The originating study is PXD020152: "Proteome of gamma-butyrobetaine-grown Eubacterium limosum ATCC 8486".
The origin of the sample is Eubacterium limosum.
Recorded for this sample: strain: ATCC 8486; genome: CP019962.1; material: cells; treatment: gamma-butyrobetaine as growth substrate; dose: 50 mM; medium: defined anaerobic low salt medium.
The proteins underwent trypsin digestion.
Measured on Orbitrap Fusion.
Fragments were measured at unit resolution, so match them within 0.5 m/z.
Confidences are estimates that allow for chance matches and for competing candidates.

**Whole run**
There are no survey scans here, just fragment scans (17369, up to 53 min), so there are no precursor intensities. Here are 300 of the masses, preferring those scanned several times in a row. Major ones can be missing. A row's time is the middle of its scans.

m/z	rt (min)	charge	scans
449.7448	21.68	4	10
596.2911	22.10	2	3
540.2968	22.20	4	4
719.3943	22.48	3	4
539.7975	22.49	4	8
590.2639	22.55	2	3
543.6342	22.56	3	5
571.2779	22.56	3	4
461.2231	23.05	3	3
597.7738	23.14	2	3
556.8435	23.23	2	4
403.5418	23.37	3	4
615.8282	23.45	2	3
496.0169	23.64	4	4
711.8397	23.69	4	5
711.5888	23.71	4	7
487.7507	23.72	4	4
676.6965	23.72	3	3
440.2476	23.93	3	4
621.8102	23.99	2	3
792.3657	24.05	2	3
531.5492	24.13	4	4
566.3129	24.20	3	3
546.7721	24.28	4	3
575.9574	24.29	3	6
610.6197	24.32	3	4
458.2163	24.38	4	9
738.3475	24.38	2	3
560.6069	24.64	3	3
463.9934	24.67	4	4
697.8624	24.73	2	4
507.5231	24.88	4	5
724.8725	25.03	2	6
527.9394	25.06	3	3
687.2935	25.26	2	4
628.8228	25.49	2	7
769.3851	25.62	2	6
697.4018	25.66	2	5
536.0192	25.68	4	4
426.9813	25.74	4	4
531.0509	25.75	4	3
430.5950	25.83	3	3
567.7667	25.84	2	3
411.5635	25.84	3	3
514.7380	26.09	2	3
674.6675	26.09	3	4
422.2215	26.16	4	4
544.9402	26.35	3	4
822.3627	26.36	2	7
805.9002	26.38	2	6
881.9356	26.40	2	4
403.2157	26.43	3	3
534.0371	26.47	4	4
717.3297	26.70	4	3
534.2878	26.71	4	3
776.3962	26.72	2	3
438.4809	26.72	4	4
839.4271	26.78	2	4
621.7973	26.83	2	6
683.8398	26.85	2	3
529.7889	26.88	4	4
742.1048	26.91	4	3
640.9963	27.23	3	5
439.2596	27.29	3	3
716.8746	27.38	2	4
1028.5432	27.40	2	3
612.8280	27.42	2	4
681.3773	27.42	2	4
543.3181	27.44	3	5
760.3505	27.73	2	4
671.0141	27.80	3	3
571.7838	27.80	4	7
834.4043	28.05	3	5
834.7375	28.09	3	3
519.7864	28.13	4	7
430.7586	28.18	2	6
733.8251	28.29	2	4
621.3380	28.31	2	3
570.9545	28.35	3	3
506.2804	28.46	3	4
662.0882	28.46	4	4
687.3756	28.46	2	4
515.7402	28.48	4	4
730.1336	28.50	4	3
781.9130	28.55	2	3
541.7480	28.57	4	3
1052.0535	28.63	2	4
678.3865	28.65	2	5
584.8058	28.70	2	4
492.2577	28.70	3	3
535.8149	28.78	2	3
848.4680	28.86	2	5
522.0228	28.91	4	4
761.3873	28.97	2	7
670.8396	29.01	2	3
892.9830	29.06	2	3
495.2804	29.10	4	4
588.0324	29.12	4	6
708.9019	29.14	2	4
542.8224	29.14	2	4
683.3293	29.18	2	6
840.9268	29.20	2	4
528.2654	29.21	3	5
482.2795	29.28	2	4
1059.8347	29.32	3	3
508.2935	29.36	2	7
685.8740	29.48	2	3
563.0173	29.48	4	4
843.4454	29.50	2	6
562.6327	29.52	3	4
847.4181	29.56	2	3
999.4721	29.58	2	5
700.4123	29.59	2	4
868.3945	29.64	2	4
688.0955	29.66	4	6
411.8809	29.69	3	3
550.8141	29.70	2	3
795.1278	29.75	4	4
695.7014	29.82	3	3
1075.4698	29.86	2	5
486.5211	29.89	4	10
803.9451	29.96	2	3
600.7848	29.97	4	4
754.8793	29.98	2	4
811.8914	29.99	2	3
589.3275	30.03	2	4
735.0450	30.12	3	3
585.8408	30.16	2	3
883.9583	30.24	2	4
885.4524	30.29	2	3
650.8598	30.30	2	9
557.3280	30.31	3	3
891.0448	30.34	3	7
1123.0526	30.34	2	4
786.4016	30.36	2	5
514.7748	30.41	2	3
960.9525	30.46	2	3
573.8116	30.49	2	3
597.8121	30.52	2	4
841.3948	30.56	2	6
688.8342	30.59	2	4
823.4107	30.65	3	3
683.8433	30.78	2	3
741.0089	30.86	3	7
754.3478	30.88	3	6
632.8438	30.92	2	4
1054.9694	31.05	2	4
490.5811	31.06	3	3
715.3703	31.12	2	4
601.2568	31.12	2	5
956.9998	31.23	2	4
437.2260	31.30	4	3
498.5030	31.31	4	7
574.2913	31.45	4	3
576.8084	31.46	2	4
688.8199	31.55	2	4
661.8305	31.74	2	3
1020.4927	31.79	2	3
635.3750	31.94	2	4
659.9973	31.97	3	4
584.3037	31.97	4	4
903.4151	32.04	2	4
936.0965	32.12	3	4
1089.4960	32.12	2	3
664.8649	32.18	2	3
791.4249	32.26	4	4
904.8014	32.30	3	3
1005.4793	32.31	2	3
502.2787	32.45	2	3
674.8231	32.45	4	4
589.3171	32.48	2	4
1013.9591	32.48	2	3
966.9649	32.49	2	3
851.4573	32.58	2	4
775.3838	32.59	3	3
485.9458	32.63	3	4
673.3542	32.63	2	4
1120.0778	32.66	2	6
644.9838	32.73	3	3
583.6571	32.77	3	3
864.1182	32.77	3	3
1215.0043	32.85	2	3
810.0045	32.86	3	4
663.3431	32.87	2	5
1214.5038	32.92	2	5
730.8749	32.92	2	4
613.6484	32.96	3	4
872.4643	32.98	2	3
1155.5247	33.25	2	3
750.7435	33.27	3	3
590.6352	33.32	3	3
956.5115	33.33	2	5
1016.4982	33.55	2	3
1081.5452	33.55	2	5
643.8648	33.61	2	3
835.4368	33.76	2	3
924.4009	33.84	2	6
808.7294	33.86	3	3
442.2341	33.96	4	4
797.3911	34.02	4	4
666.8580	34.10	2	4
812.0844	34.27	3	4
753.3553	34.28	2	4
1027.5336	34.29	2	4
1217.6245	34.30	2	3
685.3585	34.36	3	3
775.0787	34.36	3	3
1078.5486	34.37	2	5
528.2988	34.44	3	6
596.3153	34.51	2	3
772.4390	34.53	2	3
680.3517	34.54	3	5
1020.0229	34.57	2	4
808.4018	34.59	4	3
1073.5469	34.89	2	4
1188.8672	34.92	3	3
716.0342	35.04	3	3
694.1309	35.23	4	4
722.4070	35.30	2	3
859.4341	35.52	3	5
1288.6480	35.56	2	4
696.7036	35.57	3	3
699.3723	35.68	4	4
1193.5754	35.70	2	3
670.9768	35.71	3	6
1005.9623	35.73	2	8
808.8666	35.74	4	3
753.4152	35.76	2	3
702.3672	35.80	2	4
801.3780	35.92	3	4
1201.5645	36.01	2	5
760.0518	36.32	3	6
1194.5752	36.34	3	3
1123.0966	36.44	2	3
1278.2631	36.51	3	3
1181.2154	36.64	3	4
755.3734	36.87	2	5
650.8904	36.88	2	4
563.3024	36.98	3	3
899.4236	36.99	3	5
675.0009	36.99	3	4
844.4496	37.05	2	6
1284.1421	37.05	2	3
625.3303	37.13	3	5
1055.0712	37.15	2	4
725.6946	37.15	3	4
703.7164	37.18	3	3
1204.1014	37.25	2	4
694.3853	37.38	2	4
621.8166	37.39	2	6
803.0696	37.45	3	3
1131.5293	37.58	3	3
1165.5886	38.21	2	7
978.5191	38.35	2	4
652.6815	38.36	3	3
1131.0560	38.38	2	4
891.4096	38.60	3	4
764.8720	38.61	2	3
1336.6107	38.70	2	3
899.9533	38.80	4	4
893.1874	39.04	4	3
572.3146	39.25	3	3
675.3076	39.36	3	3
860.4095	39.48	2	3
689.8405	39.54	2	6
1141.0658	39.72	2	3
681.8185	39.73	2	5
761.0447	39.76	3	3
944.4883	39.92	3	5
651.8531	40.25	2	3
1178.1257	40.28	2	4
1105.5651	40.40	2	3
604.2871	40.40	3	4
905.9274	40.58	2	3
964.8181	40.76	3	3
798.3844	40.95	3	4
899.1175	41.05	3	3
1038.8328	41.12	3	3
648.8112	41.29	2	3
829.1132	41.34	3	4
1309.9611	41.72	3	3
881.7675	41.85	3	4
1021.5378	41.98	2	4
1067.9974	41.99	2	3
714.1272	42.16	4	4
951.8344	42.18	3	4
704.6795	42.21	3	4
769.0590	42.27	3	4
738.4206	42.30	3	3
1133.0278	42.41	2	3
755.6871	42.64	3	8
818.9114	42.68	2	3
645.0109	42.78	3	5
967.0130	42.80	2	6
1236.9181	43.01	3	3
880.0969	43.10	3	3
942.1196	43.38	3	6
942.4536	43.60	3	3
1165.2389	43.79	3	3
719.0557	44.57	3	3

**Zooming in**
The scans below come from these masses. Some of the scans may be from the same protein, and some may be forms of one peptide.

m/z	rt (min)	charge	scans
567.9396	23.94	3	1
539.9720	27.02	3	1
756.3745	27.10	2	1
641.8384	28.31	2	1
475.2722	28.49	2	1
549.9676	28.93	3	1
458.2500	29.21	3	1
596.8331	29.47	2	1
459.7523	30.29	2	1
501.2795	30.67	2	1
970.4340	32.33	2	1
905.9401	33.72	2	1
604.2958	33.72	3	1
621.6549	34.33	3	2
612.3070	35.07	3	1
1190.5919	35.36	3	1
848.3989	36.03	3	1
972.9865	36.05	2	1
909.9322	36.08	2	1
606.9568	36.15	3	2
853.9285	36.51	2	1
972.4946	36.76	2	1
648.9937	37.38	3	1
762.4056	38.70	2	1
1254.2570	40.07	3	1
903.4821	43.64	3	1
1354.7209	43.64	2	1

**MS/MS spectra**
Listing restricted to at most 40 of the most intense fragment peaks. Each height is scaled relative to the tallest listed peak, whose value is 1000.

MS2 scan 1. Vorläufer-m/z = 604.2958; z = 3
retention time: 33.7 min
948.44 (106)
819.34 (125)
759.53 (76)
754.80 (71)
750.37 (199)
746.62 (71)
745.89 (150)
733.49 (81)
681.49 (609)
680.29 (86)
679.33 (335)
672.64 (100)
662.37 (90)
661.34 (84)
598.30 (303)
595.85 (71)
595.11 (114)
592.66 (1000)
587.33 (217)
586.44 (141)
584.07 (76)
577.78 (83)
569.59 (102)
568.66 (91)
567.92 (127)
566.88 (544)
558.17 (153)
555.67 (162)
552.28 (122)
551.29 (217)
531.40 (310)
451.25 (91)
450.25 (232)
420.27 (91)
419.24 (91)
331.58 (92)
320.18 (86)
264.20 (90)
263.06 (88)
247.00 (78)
Assigned peaks:
450.25  y3+ +FQR
551.29  y4+ +T
679.33  y5+ +Q
750.37  y6+ +A
819.34  b8+
948.44  b9+ +E
531.40  b10++ +L
566.88  b11++ +A
681.49  b13++ +QT
754.80  b14++ +F
587.33  y10-H2O++
759.53  y13-H2O++
745.89  b14-H2O++
598.30  precursor-H2O+++
451.25  y3+ 13C
680.29  y5+ 13C
Candidate: AGFNTEAQELAQTFQR, probability 90%
Source protein: Phosphoribosylformylglycinamidine synthase (B2M23_13550, A0AAC9QVH2)

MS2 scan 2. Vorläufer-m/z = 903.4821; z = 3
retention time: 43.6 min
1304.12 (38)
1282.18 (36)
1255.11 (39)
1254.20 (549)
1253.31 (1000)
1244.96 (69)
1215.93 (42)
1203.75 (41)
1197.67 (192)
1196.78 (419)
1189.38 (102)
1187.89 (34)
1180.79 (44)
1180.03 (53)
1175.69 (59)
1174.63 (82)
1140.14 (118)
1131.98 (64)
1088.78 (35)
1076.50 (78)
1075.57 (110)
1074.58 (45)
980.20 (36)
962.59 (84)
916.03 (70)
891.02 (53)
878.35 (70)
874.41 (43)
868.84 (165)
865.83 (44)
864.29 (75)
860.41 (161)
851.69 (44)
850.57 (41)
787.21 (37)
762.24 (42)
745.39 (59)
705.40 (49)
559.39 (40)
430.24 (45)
Assigned peaks:
430.24  y4+
559.39  y5+ +E
745.39  y7+ +DA
860.41  y8+ +D
1074.58  y10+ +TL
1189.38  y22++
705.40  b6+
962.59  b9+ +GSI
1174.63  b11+ +IV
868.84  b16++
1140.14  b21++
1196.78  b22++ +L
1253.31  b23++ +I
916.03  b17-H2O++
1075.57  b10+ or b20++
1175.69  b11+ 13C
Candidate: LFAPLYGSIIVETTETLDDAELIGK, probability 99%
Source protein: Phosphoribosylformylglycinamidine synthase (B2M23_13550, A0AAC9QVH2)

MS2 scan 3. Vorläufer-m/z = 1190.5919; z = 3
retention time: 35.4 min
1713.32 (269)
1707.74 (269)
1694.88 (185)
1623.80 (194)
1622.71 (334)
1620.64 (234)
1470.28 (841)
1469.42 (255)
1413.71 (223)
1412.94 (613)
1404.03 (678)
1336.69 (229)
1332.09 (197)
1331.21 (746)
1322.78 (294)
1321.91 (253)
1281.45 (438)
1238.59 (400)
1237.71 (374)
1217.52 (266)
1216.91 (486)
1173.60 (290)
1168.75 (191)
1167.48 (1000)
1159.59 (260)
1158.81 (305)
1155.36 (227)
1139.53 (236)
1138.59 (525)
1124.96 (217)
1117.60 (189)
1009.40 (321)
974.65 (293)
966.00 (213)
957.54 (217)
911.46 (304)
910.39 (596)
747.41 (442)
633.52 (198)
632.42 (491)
Assigned peaks:
632.42  y6+
747.41  y7+ +D
910.39  y8+ +Y
1009.40  y9+ +V
1138.59  y10+ +E
1237.71  y11+ +V
1336.69  y12+ +V
1622.71  y15+ +TGQ
957.54  b9+
974.65  b19++
1117.60  b22++ +TGQ
1167.48  b23++ +V
1216.91  b24++ +V
1281.45  b25++ +E
1620.64  b31++
1321.91  b26-H2O++
633.52  y6+ 13C
911.46  y8+ 13C
1139.53  y10+ 13C
1623.80  y15+ 13C
Candidate: ISQEAAHGYSSYGNQIGLATGQVVEVYDPGFLAK, probability 90%
Source protein: Phosphoribosylformylglycinamidine synthase (B2M23_13550, A0AAC9QVH2)

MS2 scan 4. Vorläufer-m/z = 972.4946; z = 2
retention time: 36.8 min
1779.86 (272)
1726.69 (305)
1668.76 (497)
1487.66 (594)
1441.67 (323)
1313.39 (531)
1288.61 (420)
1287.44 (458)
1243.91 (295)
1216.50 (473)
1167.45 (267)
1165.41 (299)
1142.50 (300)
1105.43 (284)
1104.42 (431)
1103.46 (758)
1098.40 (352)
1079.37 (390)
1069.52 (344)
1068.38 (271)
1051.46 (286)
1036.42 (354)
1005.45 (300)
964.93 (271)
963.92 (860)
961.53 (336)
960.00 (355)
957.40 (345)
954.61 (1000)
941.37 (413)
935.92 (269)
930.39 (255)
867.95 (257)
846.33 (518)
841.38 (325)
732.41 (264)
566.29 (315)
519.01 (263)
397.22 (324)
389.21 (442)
Assigned peaks:
389.21  y3+ +LEK
732.41  y6+ +DLD
846.33  y7+ +N
1103.46  y9+ +EQ
1216.50  y10+ +L
1287.44  y11+ +A
1487.66  y13+ +AE
841.38  b8+
1098.40  b10+ +EQ
1668.76  b15+
1779.86  b16-H2O+
1104.42  y9+ 13C
1288.61  y11+ 13C
Candidate: LETIAEALEQNDLDLEK, probability 99%
Source protein: Exodeoxyribonuclease 7 small subunit (xseB, A0A1H0LVB9)

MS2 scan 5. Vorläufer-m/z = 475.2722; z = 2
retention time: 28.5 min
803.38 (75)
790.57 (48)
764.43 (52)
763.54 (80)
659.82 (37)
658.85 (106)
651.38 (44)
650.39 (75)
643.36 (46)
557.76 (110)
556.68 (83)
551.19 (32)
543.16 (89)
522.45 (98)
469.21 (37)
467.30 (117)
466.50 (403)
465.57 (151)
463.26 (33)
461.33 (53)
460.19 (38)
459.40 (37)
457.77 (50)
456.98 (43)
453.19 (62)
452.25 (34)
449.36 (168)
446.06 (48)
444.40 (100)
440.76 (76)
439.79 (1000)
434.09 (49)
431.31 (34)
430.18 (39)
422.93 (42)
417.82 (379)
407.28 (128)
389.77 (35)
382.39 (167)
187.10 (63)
Assigned peaks:
407.28  y3+ +IFK
522.45  y4+ +D
650.39  y5+ +K
763.54  y6+ +L
382.39  y6++
417.82  y7++ +A
187.10  b2+ +DA
543.16  b5+ +LKD
803.38  b7+ +IF
466.50  precursor-H2O++
Candidate: DALKDIFK, probability 99%
Source protein: Chromosomal replication initiator protein DnaA (dnaA, A0ABT5UTZ1)

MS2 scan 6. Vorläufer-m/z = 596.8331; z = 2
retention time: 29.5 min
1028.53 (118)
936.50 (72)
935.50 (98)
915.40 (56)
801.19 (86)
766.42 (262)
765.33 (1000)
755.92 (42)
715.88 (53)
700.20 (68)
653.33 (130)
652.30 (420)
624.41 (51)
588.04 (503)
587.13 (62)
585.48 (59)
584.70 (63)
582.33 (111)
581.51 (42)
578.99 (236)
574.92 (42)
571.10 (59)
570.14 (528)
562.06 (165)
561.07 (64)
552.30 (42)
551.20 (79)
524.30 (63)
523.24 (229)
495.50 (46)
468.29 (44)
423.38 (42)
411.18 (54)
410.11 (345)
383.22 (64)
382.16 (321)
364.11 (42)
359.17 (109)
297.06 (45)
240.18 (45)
Assigned peaks:
423.38  y3+ +YIK
551.20  y4+ +Q
652.30  y5+ +T
765.33  y6+ +I
935.50  y8+ +GI
468.29  y8++
240.18  b2-H2O+
297.06  b3-H2O+
410.11  b4-H2O+
523.24  b5-H2O+
624.41  b6-H2O+
915.40  b8-H2O+
1028.53  b9-H2O+
588.04  precursor-H2O++
653.33  y5+ 13C
766.42  y6+ 13C
936.50  y8+ 13C
Candidate: EQGIITQYIK, probability 99%
Source protein: ATPase (B2M23_18740, A0A0U3FFA0)

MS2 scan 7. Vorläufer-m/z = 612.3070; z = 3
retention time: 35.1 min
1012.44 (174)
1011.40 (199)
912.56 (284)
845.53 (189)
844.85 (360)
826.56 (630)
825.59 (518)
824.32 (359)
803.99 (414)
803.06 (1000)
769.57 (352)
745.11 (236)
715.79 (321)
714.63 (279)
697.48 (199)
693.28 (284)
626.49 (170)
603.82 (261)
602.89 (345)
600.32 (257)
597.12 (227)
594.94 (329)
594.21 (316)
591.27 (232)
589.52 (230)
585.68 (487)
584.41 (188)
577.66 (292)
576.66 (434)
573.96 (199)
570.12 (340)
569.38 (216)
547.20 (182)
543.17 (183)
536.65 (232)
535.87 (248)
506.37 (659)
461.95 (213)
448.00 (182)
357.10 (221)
Assigned peaks:
693.28  y5+
824.32  y6+ +M
570.12  y9++ +SQV
626.49  y10++ +L
769.57  y13++ +TNA
584.41  b6+
697.48  b7+ +L
912.56  b9+ +SQ
1011.40  b10+ +V
506.37  b10++
844.85  b15++
547.20  y4-NH3+
448.00  b9-H2O++
Candidate: ALITNALSQVMEQEC[Carbamidomethyl]K, probability 90%
Source protein: Chromosomal replication initiator protein DnaA (dnaA, A0ABT5UTZ1)

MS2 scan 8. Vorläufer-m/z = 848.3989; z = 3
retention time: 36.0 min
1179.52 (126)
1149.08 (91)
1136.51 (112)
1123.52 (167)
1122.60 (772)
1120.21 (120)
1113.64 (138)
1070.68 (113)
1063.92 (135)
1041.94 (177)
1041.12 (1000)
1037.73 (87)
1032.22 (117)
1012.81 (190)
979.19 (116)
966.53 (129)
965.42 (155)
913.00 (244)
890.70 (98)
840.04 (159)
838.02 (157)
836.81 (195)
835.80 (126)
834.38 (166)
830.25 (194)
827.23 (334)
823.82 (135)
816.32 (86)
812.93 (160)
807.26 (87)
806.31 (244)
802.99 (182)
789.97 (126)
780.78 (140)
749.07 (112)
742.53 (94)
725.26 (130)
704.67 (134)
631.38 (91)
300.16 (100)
Assigned peaks:
834.38  y8+
965.42  y9+ +M
1179.52  y11+ +TL
704.67  y13++ +PM
840.04  y15++ +DR
890.70  y16++ +T
1012.81  y18++ +ED
1041.12  y19++ +G
1122.60  y20++ +Y
300.16  b3+ +DAL
1136.51  b10+
789.97  b14++
913.00  b16++ +MD
1063.92  b19++ +MAV
1120.21  b20++ +I
816.32  y8-H2O+
1113.64  y20-H2O++
Candidate: DALYGEDTDRPMTLMDMAVIGTK, probability 99%
Source protein: Phosphoribosylformylglycinamidine synthase (B2M23_13550, A0AAC9QVH2)

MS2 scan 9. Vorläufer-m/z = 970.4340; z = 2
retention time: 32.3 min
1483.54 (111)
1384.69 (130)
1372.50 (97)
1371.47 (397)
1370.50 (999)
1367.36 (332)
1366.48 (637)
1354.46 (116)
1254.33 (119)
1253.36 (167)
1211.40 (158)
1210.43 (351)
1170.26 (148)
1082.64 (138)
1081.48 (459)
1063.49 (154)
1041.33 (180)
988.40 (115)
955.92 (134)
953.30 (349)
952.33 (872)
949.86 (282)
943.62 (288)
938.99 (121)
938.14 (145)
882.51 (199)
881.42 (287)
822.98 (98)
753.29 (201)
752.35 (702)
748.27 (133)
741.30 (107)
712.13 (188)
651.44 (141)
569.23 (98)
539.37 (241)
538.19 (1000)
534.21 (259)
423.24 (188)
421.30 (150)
Assigned peaks:
423.24  y3+ +FTR
538.19  y4+ +D
651.44  y5+ +I
752.35  y6+ +T
881.42  y7+ +E
952.33  y8+ +A
1081.48  y9+ +E
1210.43  y10+ +E
1370.50  y11+ +C[Carbamidomethyl]
1483.54  y12+ +L
988.40  b8+
1063.49  y9-H2O+
712.13  b6-H2O+
1041.33  b9-H2O+
539.37  y4+ 13C
753.29  y6+ 13C
882.51  y7+ 13C
953.30  y8+ 13C
1082.64  y9+ 13C
1211.40  y10+ 13C
1371.47  y11+ 13C
Candidate: EPETLC[Carbamidomethyl]EEAETIDFTR, probability 99%
Source protein: Phosphoribosylformylglycinamidine synthase (B2M23_13550, A0AAC9QVH2)

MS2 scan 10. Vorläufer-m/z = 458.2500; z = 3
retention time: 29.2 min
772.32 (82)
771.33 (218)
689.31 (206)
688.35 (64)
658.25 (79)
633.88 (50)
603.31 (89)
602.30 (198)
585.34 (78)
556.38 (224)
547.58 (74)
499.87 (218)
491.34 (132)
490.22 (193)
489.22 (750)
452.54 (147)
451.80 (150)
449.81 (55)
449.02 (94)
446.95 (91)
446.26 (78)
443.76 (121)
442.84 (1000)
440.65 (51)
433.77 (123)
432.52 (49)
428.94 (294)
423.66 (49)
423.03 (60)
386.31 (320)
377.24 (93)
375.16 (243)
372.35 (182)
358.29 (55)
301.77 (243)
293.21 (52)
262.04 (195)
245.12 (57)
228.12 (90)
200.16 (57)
Assigned peaks:
262.04  y2+ +SR
375.16  y3+ +L
489.22  y4+ +N
602.30  y5+ +L
301.77  y5++
658.25  b5+
771.33  b6+ +I
386.31  b6++
442.84  b7++ +L
499.87  b8++ +N
556.38  b9++ +L
377.24  b6-H2O++
433.77  b7-H2O++
452.54  precursor-H2O+++
490.22  y4+ 13C
603.31  y5+ 13C
772.32  b6+ 13C
Candidate: WRGEEILNLSR, probability 99%
Source protein: Phosphoribosylformylglycinamidine synthase (B2M23_13550, A0AAC9QVH2)

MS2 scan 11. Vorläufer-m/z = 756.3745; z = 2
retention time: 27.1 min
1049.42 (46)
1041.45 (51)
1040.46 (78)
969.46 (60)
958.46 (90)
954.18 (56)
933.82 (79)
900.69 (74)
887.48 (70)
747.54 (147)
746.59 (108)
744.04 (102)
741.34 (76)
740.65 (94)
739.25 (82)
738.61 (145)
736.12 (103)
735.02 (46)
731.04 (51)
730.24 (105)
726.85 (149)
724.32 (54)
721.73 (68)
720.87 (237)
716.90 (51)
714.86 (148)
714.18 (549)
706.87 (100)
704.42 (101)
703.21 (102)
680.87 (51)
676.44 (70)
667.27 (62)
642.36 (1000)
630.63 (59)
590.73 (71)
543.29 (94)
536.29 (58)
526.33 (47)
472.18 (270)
Assigned peaks:
472.18  y4+
543.29  y5+ +A
887.48  y8+ +EQS
958.46  y9+ +A
642.36  y12++ +PDI
969.46  b9+
1040.46  b10+ +A
741.34  y7-NH3+
747.54  precursor-H2O++
1041.45  b10+ 13C
Candidate: EVPDIAEQSAPMPK, probability 99%
Source protein: Chromosomal replication initiator protein DnaA (dnaA, A0ABT5UTZ1)

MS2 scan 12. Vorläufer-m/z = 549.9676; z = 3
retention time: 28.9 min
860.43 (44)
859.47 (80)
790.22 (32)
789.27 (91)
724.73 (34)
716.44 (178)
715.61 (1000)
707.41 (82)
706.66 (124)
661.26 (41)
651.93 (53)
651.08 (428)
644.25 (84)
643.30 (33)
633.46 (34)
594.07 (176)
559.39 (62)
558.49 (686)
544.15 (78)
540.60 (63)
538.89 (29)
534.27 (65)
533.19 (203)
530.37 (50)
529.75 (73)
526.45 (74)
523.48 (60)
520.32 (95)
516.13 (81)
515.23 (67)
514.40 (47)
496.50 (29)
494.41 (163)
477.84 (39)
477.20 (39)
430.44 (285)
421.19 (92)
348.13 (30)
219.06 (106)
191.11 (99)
Assigned peaks:
421.19  y3+ +VFR
520.32  y4+ +V
633.46  y5+ +I
859.47  y7+ +PE
430.44  y7++
494.41  y8++ +K
529.75  y9++ +A
558.49  y10++ +G
594.07  y11++ +A
651.08  y12++ +N
715.61  y13++ +E
219.06  b2+ +AF
348.13  b3+ +E
533.19  b5+ +NA
661.26  b7+ +GA
515.23  b5-H2O+
516.13  b5-NH3+
643.30  b7-H2O+
644.25  b7-NH3+
191.11  a2+
789.27  b8+ or y14++
534.27  b5+ 13C
860.43  y7+ 13C
Candidate: AFENAGAKPEIVVFR, probability 99%
Source protein: Phosphoribosylformylglycinamidine synthase (B2M23_13550, A0AAC9QVH2)

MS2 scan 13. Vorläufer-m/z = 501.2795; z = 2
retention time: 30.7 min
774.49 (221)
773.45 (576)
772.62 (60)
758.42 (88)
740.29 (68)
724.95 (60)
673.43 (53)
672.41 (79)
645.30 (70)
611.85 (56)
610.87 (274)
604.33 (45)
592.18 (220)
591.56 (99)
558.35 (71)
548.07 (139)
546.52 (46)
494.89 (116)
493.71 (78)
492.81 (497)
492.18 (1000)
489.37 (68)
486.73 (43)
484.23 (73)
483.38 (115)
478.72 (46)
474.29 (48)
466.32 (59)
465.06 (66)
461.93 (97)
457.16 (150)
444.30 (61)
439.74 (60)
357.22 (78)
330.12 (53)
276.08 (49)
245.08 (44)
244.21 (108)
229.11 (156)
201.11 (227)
Assigned peaks:
244.21  y2+ +PK
357.22  y3+ +L
444.30  y4+ +S
672.41  y6+ +DL
773.45  y7+ +T
229.11  b2+ +DL
330.12  b3+ +T
558.35  b5+ +DL
645.30  b6+ +S
758.42  b7+ +L
740.29  b7-H2O+
201.11  a2+
492.18  precursor-H2O++
774.49  y7+ 13C
Candidate: DLTDLSLPK, probability 99%
Source protein: Chromosomal replication initiator protein DnaA (dnaA, A0ABT5UTZ1)

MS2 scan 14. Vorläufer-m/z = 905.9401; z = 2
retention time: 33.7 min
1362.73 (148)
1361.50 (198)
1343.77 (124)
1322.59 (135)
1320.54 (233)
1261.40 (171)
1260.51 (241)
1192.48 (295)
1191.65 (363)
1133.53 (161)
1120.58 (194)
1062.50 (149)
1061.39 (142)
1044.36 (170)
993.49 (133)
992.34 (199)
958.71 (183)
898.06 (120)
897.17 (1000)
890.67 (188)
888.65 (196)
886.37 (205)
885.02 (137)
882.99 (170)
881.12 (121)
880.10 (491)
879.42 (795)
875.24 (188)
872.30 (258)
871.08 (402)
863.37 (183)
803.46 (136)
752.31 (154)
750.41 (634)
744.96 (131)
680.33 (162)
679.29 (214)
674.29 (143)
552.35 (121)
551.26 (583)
The same neutral mass as scan 1, in a different charge state and at about the same time. Recurring here: that scan's y4+, y5+ and y6+.
Assigned peaks:
551.26  y4+
679.29  y5+ +Q
750.41  y6+ +A
863.37  y7+ +L
992.34  y8+ +E
1120.58  y9+ +Q
1191.65  y10+ +A
1320.54  y11+ +E
1061.39  b10+
1260.51  b12+ +AQ
1361.50  b13+ +T
674.29  b7-NH3+
1044.36  b10-NH3+
897.17  precursor-H2O++
552.35  y4+ 13C
993.49  y8+ 13C
1192.48  y10+ 13C
1261.40  b12+ 13C
Candidate: AGFNTEAQELAQTFQR, probability 99%
Source protein: Phosphoribosylformylglycinamidine synthase (B2M23_13550, A0AAC9QVH2)

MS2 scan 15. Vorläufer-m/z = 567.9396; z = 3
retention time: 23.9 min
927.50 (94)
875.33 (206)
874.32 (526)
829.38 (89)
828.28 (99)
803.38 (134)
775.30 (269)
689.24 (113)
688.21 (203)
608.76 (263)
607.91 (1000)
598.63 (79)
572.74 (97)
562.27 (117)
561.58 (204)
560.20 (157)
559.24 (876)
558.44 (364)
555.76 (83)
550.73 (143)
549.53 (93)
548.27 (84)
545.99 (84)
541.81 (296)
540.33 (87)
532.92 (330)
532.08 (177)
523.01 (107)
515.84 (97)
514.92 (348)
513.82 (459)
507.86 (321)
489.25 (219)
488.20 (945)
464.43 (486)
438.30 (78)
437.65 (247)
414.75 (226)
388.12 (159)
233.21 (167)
Assigned peaks:
488.20  y4+
559.24  y5+ +A
688.21  y6+ +E
775.30  y7+ +S
388.12  y7++
874.32  y8+ +V
437.65  y8++
523.01  y10++ +VA
828.28  b8+
414.75  b8++
927.50  b9+ +V
464.43  b9++
507.86  b10++ +S
572.74  b11++ +E
607.91  b12++ +A
598.63  b12-H2O++
562.27  precursor-H2O+++
489.25  y4+ 13C
560.20  y5+ 13C
689.24  y6+ 13C
875.33  y8+ 13C
Candidate: FAHAAC[Carbamidomethyl]VAVSEAPSER, probability 90%
Source protein: Chromosomal replication initiator protein DnaA (dnaA, A0ABT5UTZ1)

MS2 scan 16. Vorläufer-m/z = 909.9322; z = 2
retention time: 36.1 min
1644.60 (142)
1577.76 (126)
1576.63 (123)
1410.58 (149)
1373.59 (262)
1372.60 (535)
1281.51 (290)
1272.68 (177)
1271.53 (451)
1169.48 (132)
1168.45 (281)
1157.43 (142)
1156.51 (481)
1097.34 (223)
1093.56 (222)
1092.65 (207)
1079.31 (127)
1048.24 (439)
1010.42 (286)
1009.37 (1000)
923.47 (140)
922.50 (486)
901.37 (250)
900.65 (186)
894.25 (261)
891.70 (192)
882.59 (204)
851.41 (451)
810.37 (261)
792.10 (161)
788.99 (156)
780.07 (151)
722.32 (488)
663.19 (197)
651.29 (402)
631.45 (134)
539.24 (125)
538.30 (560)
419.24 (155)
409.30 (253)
Assigned peaks:
409.30  y3+ +AYR
538.30  y4+ +E
651.29  y5+ +L
722.32  y6+ +A
851.41  y7+ +E
922.50  y8+ +A
1009.37  y9+ +S
1156.51  y10+ +F
1271.53  y11+ +D
1372.60  y12+ +T
1576.63  y14+ +GF
788.99  y14++
663.19  b6+
810.37  b7+ +F
1097.34  b10+ +SAE
1168.45  b11+ +A
1281.51  b12+ +L
1410.58  b13+ +E
1644.60  b15+ +AY
419.24  a4+
900.65  precursor-H2O++
539.24  y4+ 13C
923.47  y8+ 13C
1010.42  y9+ 13C
1157.43  y10+ 13C
1169.48  b11+ 13C
1272.68  y11+ 13C
1373.59  y12+ 13C
1577.76  y14+ 13C
Candidate: IEGFTDFSAEALEAYR, probability 99%
Source protein: Phosphoribosylformylglycinamidine synthase (B2M23_13550, A0AAC9QVH2)

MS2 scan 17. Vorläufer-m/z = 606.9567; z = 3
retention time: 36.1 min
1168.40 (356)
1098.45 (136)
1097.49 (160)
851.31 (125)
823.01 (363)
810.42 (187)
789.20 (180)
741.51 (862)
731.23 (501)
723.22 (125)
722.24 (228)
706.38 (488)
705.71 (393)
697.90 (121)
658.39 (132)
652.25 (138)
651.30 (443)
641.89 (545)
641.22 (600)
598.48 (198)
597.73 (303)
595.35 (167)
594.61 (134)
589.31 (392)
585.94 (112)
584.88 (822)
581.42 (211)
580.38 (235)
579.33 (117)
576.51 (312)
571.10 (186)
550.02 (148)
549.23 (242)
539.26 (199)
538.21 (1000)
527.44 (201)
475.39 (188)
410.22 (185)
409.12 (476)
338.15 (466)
The same neutral mass as scan 16, in a different charge state and at about the same time. Shared peaks include scan 16's b10+, b11+, y3+, y4+, y5+, y6+, y7+ and y14++.
Assigned peaks:
338.15  y2+ +YR
409.12  y3+ +A
538.21  y4+ +E
651.30  y5+ +L
722.24  y6+ +A
851.31  y7+ +E
789.20  y14++
810.42  b7+
1097.49  b10+ +SAE
549.23  b10++
1168.40  b11+ +A
584.88  b11++
641.22  b12++ +L
705.71  b13++ +E
741.51  b14++ +A
823.01  b15++ +Y
410.22  y3+ 13C
539.26  y4+ 13C
652.25  y5+ 13C
723.22  y6+ 13C
1098.45  b10+ 13C
Candidate: IEGFTDFSAEALEAYR, probability 99%
Source protein: Phosphoribosylformylglycinamidine synthase (B2M23_13550, A0AAC9QVH2)

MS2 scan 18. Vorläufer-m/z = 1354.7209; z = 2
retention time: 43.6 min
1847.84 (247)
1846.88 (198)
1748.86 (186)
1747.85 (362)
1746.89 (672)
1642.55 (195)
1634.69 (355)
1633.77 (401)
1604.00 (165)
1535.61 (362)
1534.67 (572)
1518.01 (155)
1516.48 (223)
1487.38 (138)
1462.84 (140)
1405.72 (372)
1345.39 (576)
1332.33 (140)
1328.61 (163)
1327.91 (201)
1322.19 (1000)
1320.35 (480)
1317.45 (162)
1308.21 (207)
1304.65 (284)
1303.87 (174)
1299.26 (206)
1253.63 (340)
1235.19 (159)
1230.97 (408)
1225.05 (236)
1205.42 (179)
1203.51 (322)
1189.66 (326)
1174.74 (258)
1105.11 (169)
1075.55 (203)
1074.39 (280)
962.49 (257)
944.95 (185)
Same neutral mass as scan 2, in a different charge state and at about the same time. Shared peaks include scan 2's b9+, b11+ and y10+.
Assigned peaks:
1074.39  y10+
1203.51  y11+ +E
1304.65  y12+ +T
1405.72  y13+ +T
1534.67  y14+ +E
1633.77  y15+ +V
1746.89  y16+ +I
962.49  b9+
1075.55  b10+ +I
1174.74  b11+ +V
1345.39  precursor-H2O++
1535.61  y14+ 13C
1634.69  y15+ 13C
1747.85  y16+ 13C
Candidate: LFAPLYGSIIVETTETLDDAELIGK, probability 90%
Source protein: Phosphoribosylformylglycinamidine synthase (B2M23_13550, A0AAC9QVH2)

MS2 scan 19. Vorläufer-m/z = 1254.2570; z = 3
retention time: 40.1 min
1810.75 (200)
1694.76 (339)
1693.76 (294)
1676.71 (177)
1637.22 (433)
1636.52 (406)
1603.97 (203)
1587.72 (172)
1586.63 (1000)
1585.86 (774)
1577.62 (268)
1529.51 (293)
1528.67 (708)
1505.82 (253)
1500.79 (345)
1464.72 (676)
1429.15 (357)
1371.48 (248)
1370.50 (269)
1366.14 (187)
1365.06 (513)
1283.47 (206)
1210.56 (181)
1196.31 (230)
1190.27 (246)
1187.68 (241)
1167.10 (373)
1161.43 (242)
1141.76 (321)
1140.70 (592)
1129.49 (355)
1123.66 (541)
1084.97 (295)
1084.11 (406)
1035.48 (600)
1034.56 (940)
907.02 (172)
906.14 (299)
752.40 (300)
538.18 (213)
Compared with scan 9, this peptide measures about 1820.90 Da heavier. Recurring here: scan 9's y4+, y6+, y10+ and y11+.
Assigned peaks:
538.18  y4+
752.40  y6+ +TI
1210.56  y10+
1370.50  y11+ +C[Carbamidomethyl]
1810.75  y15+
906.14  y15++
1034.56  y17++ +KE
1084.11  y18++ +V
1140.70  y19++ +L
1190.27  y20++ +V
1283.47  y22++ +AD
1365.06  y23++ +Y
1429.15  y24++ +Q[Deamidated]
1464.72  y25++ +A
1528.67  y27++ +GA
1585.86  y28++ +N
1636.52  y29++ +T
1129.49  y30+++ +N
1167.10  y31+++ +L
1693.76  b16+
1577.62  b15-NH3+
1676.71  b16-NH3+
1196.31  b22++ or b11+
1371.48  y11+ 13C
1694.76  b16+ 13C
Candidate: DFLNTNGAAQ[Deamidated]YADVLVKEPETLC[Carbamidomethyl]EEAETIDFTR, probability 60%; else DFLNTN[Deamidated]GAAQYADVLVKEPETLC[Carbamidomethyl]EEAETIDFTR, probability 10%
Too few site-determining ions to place the modification firmly.
Source protein: Phosphoribosylformylglycinamidine synthase (B2M23_13550, A0AAC9QVH2), if the peptide is right

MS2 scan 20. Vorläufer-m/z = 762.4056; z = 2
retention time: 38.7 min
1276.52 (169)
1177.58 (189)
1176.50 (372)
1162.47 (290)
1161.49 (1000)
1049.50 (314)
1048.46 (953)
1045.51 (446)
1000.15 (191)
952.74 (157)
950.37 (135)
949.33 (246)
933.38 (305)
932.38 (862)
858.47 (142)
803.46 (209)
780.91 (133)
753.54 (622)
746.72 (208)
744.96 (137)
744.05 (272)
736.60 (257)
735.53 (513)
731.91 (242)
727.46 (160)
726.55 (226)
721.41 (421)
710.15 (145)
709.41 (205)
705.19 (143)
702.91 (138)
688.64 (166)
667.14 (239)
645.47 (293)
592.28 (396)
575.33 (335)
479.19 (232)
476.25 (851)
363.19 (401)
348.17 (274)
Assigned peaks:
363.19  y3+ +DTK
476.25  y4+ +L
575.33  y5+ +V
803.46  y7+ +DL
932.38  y8+ +E
1045.51  y9+ +I
1176.50  y10+ +M
645.47  y11++ +L
348.17  b3+ +AYL
479.19  b4+ +M
592.28  b5+ +I
721.41  b6+ +E
949.33  b8+ +DL
1048.46  b9+ +V
1161.49  b10+ +L
1276.52  b11+ +D
753.54  precursor-H2O++
933.38  y8+ 13C
950.37  b8+ 13C
1049.50  b9+ 13C
1162.47  b10+ 13C
1177.58  y10+ 13C
Candidate: AYLMIEDLVLDTK, probability 99%
Source protein: ATPase (B2M23_18740, A0A0U3FFA0)

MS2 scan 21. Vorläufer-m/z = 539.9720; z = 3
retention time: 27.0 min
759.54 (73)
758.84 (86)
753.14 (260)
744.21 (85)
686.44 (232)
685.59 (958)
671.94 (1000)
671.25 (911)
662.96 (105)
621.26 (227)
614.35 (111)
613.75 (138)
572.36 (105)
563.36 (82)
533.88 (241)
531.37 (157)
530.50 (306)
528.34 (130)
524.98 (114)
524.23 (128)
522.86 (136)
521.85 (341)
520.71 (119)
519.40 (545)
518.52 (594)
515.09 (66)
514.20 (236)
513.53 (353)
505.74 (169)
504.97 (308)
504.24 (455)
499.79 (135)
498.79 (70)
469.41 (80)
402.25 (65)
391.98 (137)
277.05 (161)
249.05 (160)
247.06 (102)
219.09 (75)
Assigned peaks:
402.25  y3+ +LNR
572.36  y5+ +GI
685.59  y6+ +I
563.36  y10++
613.75  y11++ +T
671.25  y12++ +D
753.14  y13++ +Y
277.05  b2+ +IY
524.23  b9++
249.05  a2+
391.98  b3+ or y7++
686.44  y6+ 13C
Candidate: IYDTSQKPIGILNR, probability 99%
Source protein: GGDEF domain-containing protein (B2M23_12565, A0AAC9W3X0)

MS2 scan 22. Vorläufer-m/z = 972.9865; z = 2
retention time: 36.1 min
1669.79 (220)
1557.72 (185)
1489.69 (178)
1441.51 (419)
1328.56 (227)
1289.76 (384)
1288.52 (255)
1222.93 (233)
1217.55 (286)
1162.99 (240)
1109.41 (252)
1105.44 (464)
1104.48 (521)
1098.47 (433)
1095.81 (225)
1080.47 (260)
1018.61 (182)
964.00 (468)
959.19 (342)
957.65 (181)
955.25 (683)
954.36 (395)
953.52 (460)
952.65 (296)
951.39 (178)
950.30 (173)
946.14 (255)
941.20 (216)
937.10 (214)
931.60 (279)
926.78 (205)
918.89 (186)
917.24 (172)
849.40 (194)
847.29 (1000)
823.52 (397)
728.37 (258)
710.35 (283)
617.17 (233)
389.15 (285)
Assigned peaks:
389.15  y3+ +LEK
617.17  y5+ +LD
847.29  y7+ +N[Deamidated]D
1104.48  y9+ +EQ
1217.55  y10+ +L
1288.52  y11+ +A
728.37  b7+
1098.47  b10+ +LEQ
1328.56  b12+ +N[Deamidated]D
1441.51  b13+ +L
1669.79  b15+ +DL
710.35  b7-H2O+
1080.47  b10-H2O+
964.00  precursor-H2O++
Candidate: LETIAEALEQN[Deamidated]DLDLEK, probability 95%
Source protein: Exodeoxyribonuclease 7 small subunit (xseB, A0A1H0LVB9)

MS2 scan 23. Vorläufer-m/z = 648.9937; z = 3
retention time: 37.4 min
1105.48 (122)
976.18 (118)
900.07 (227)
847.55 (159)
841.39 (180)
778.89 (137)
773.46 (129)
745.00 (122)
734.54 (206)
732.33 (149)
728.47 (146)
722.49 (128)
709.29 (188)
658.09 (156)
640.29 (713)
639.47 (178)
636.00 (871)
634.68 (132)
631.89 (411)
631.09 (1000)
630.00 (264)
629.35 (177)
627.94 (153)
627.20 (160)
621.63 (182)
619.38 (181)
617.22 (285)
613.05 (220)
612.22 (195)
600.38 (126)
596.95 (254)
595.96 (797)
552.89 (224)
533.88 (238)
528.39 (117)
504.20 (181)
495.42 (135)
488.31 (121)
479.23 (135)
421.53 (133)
Assigned peaks:
504.20  y4+
617.22  y5+ +L
732.33  y6+ +D
488.31  y8++ +QN[Deamidated]
552.89  y9++ +E
709.29  y12++ +EAL
745.00  y13++ +A
528.39  b5+
728.47  b7+ +EA
841.39  b8+ +L
421.53  b8++
778.89  b14++
900.07  b16++ +LE
636.00  y11-H2O++
Candidate: LETIAEALEQN[Deamidated]DLDLEK, probability 95%
Source protein: Exodeoxyribonuclease 7 small subunit (xseB, A0A1H0LVB9)

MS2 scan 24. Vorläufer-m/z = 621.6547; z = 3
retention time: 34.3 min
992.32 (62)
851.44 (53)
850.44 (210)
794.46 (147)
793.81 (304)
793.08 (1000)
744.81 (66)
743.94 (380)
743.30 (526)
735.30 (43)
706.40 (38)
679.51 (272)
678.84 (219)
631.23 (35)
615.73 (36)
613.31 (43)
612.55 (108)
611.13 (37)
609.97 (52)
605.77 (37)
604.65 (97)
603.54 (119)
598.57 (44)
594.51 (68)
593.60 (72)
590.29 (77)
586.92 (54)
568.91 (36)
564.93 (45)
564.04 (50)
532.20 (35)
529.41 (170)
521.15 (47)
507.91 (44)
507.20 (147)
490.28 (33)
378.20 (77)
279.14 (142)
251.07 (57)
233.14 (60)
Assigned peaks:
529.41  y9++
678.84  y12++ +GLE
743.30  y13++ +E
793.08  y14++ +V
850.44  y15++ +D
279.14  b2+ +YD
378.20  b3+ +V
507.20  b4+ +E
992.32  b9+
609.97  b11++ +LL
251.07  a2+
Candidate: YDVEGLEGELLENVKR, probability 99%
Source protein: Phosphoribosylformylglycinamidine synthase (B2M23_13550, A0AAC9QVH2)

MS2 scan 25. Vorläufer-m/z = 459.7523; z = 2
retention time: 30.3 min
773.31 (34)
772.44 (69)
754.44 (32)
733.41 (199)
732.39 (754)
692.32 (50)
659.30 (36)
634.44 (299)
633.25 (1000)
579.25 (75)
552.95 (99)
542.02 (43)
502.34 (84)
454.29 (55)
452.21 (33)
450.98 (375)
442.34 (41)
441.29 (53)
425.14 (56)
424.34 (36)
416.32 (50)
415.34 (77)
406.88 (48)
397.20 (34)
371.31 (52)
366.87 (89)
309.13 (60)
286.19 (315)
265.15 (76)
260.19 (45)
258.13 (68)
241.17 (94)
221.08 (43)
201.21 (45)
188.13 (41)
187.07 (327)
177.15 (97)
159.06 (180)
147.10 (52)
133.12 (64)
Assigned peaks:
147.10  y1+ +K
260.19  y2+ +I
502.34  y4+ +EL
633.25  y5+ +M
732.39  y6+ +V
366.87  y6++
187.07  b2+ +DA
286.19  b3+ +V
659.30  b6+ +MEL
772.44  b7+ +I
754.44  b7-H2O+
159.06  a2+
258.13  a3+
450.98  precursor-H2O++
634.44  y5+ 13C
733.41  y6+ 13C
773.31  b7+ 13C
Candidate: DAVMELIK, probability 99%
Source protein: Phosphoribosylformylglycinamidine synthase (B2M23_13550, A0AAC9QVH2)

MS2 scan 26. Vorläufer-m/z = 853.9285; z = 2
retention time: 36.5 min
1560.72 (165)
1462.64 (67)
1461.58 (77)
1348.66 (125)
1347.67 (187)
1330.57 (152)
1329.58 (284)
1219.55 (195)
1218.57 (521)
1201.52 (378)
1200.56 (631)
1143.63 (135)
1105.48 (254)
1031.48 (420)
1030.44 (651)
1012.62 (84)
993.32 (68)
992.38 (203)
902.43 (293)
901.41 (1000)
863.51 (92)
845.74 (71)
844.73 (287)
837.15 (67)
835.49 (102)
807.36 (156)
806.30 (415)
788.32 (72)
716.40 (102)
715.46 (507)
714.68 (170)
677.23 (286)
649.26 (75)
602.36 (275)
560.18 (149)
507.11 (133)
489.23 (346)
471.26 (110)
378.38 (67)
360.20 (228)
Assigned peaks:
360.20  y3+ +NVK
489.23  y4+ +E
602.36  y5+ +L
715.46  y6+ +L
901.41  y8+ +GE
1030.44  y9+ +E
1143.63  y10+ +L
1200.56  y11+ +G
507.11  b4+
677.23  b6+ +GL
806.30  b7+ +E
863.51  b8+ +G
992.38  b9+ +E
1105.48  b10+ +L
1218.57  b11+ +L
1347.67  b12+ +E
1461.58  b13+ +N
1560.72  b14+ +V
471.26  y4-H2O+
788.32  b7-H2O+
649.26  a6+
1329.58  y12+ or b12-H2O+
844.73  precursor-H2O++
716.40  y6+ 13C
807.36  b7+ 13C
902.43  y8+ 13C
993.32  b9+ 13C
1031.48  y9+ 13C
1201.52  y11+ 13C
1219.55  b11+ 13C
1348.66  b12+ 13C
1462.64  b13+ 13C
Candidate: YDVEGLEGELLENVK, probability 99%
Source protein: Phosphoribosylformylglycinamidine synthase (B2M23_13550, A0AAC9QVH2)

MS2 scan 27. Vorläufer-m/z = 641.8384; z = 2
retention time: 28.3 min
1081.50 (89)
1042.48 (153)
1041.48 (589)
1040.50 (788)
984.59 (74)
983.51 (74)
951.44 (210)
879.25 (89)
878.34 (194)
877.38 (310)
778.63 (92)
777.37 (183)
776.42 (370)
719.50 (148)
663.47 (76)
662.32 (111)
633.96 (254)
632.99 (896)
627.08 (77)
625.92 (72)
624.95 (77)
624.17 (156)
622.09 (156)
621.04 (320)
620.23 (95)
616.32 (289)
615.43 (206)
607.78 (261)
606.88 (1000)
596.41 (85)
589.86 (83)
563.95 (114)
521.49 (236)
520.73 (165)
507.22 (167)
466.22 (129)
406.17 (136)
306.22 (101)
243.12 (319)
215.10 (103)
Assigned peaks:
466.22  y4+
662.32  y6+ +PV
719.50  y7+ +G
776.42  y8+ +G
877.38  y9+ +T
1040.50  y10+ +Y
520.73  y10++
243.12  b2+ +IE
406.17  b3+ +Y
507.22  b4+ +T
215.10  a2+
632.99  precursor-H2O++
777.37  y8+ 13C
878.34  y9+ 13C
1041.48  y10+ 13C
Candidate: IEYTGGPVTFAK, probability 99%
Source protein: Phosphoribosylformylglycinamidine synthase (B2M23_13550, A0AAC9QVH2)

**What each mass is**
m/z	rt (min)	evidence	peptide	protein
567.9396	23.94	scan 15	FAHAAC[Carbamidomethyl]VAVSEAPSER	dnaA
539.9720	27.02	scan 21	IYDTSQKPIGILNR	GGDEF domain-containing protein (A0AAC9W3X0)
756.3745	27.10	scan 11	EVPDIAEQSAPMPK	dnaA
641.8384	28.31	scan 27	IEYTGGPVTFAK	Phosphoribosylformylglycinamidine synthase (A0AAC9QVH2)
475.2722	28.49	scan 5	DALKDIFK	dnaA
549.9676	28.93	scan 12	AFENAGAKPEIVVFR	Phosphoribosylformylglycinamidine synthase (A0AAC9QVH2)
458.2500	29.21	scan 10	WRGEEILNLSR	Phosphoribosylformylglycinamidine synthase (A0AAC9QVH2)
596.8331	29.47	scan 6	EQGIITQYIK	ATPase (A0A0U3FFA0)
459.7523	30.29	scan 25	DAVMELIK	Phosphoribosylformylglycinamidine synthase (A0AAC9QVH2)
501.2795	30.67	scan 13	DLTDLSLPK	dnaA
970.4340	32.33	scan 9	EPETLC[Carbamidomethyl]EEAETIDFTR	Phosphoribosylformylglycinamidine synthase (A0AAC9QVH2)
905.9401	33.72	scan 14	AGFNTEAQELAQTFQR	Phosphoribosylformylglycinamidine synthase (A0AAC9QVH2)
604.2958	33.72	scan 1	AGFNTEAQELAQTFQR	Phosphoribosylformylglycinamidine synthase (A0AAC9QVH2)
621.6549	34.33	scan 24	YDVEGLEGELLENVKR	Phosphoribosylformylglycinamidine synthase (A0AAC9QVH2)
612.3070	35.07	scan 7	ALITNALSQVMEQEC[Carbamidomethyl]K	dnaA
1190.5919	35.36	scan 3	ISQEAAHGYSSYGNQIGLATGQVVEVYDPGFLAK	Phosphoribosylformylglycinamidine synthase (A0AAC9QVH2)
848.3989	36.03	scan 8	DALYGEDTDRPMTLMDMAVIGTK	Phosphoribosylformylglycinamidine synthase (A0AAC9QVH2)
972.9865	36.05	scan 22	LETIAEALEQN[Deamidated]DLDLEK	xseB
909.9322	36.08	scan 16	IEGFTDFSAEALEAYR	Phosphoribosylformylglycinamidine synthase (A0AAC9QVH2)
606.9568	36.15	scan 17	IEGFTDFSAEALEAYR	Phosphoribosylformylglycinamidine synthase (A0AAC9QVH2)
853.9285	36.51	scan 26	YDVEGLEGELLENVK	Phosphoribosylformylglycinamidine synthase (A0AAC9QVH2)
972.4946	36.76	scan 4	LETIAEALEQNDLDLEK	xseB
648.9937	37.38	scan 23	LETIAEALEQN[Deamidated]DLDLEK	xseB
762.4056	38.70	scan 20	AYLMIEDLVLDTK	ATPase (A0A0U3FFA0)
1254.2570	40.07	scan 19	DFLNTNGAAQ[Deamidated]YADVLVKEPETLC[Carbamidomethyl]EEAETIDFTR (uncertain)	Phosphoribosylformylglycinamidine synthase (A0AAC9QVH2), if the peptide is right
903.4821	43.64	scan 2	LFAPLYGSIIVETTETLDDAELIGK	Phosphoribosylformylglycinamidine synthase (A0AAC9QVH2)
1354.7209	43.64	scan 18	LFAPLYGSIIVETTETLDDAELIGK	Phosphoribosylformylglycinamidine synthase (A0AAC9QVH2)

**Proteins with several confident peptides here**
- Scans 1, 2, 3, 8, 9, 10, 12, 14, 16, 17, 18, 24, 25, 26 and 27: 12 peptides of Phosphoribosylformylglycinamidine synthase (B2M23_13550, A0AAC9QVH2). These scans cover residues 11-26, 42-57, 166-181, 259-281, 384-417, 591-601, 619-634, 889-913, 957-968, 993-1007 and 1061-1068 of its 1237 residues. Scan 19 may belong here too.
- Scans 5, 7, 11, 13 and 15: 5 peptides of Chromosomal replication initiator protein DnaA (dnaA, A0ABT5UTZ1). These scans cover residues 61-76, 85-98, 129-144, 341-348 and 397-405 of its 449 residues.
- Scans 6 and 20: 2 peptides of ATPase (B2M23_18740, A0A0U3FFA0). These scans cover residues 54-66 and 86-95 of its 100 residues.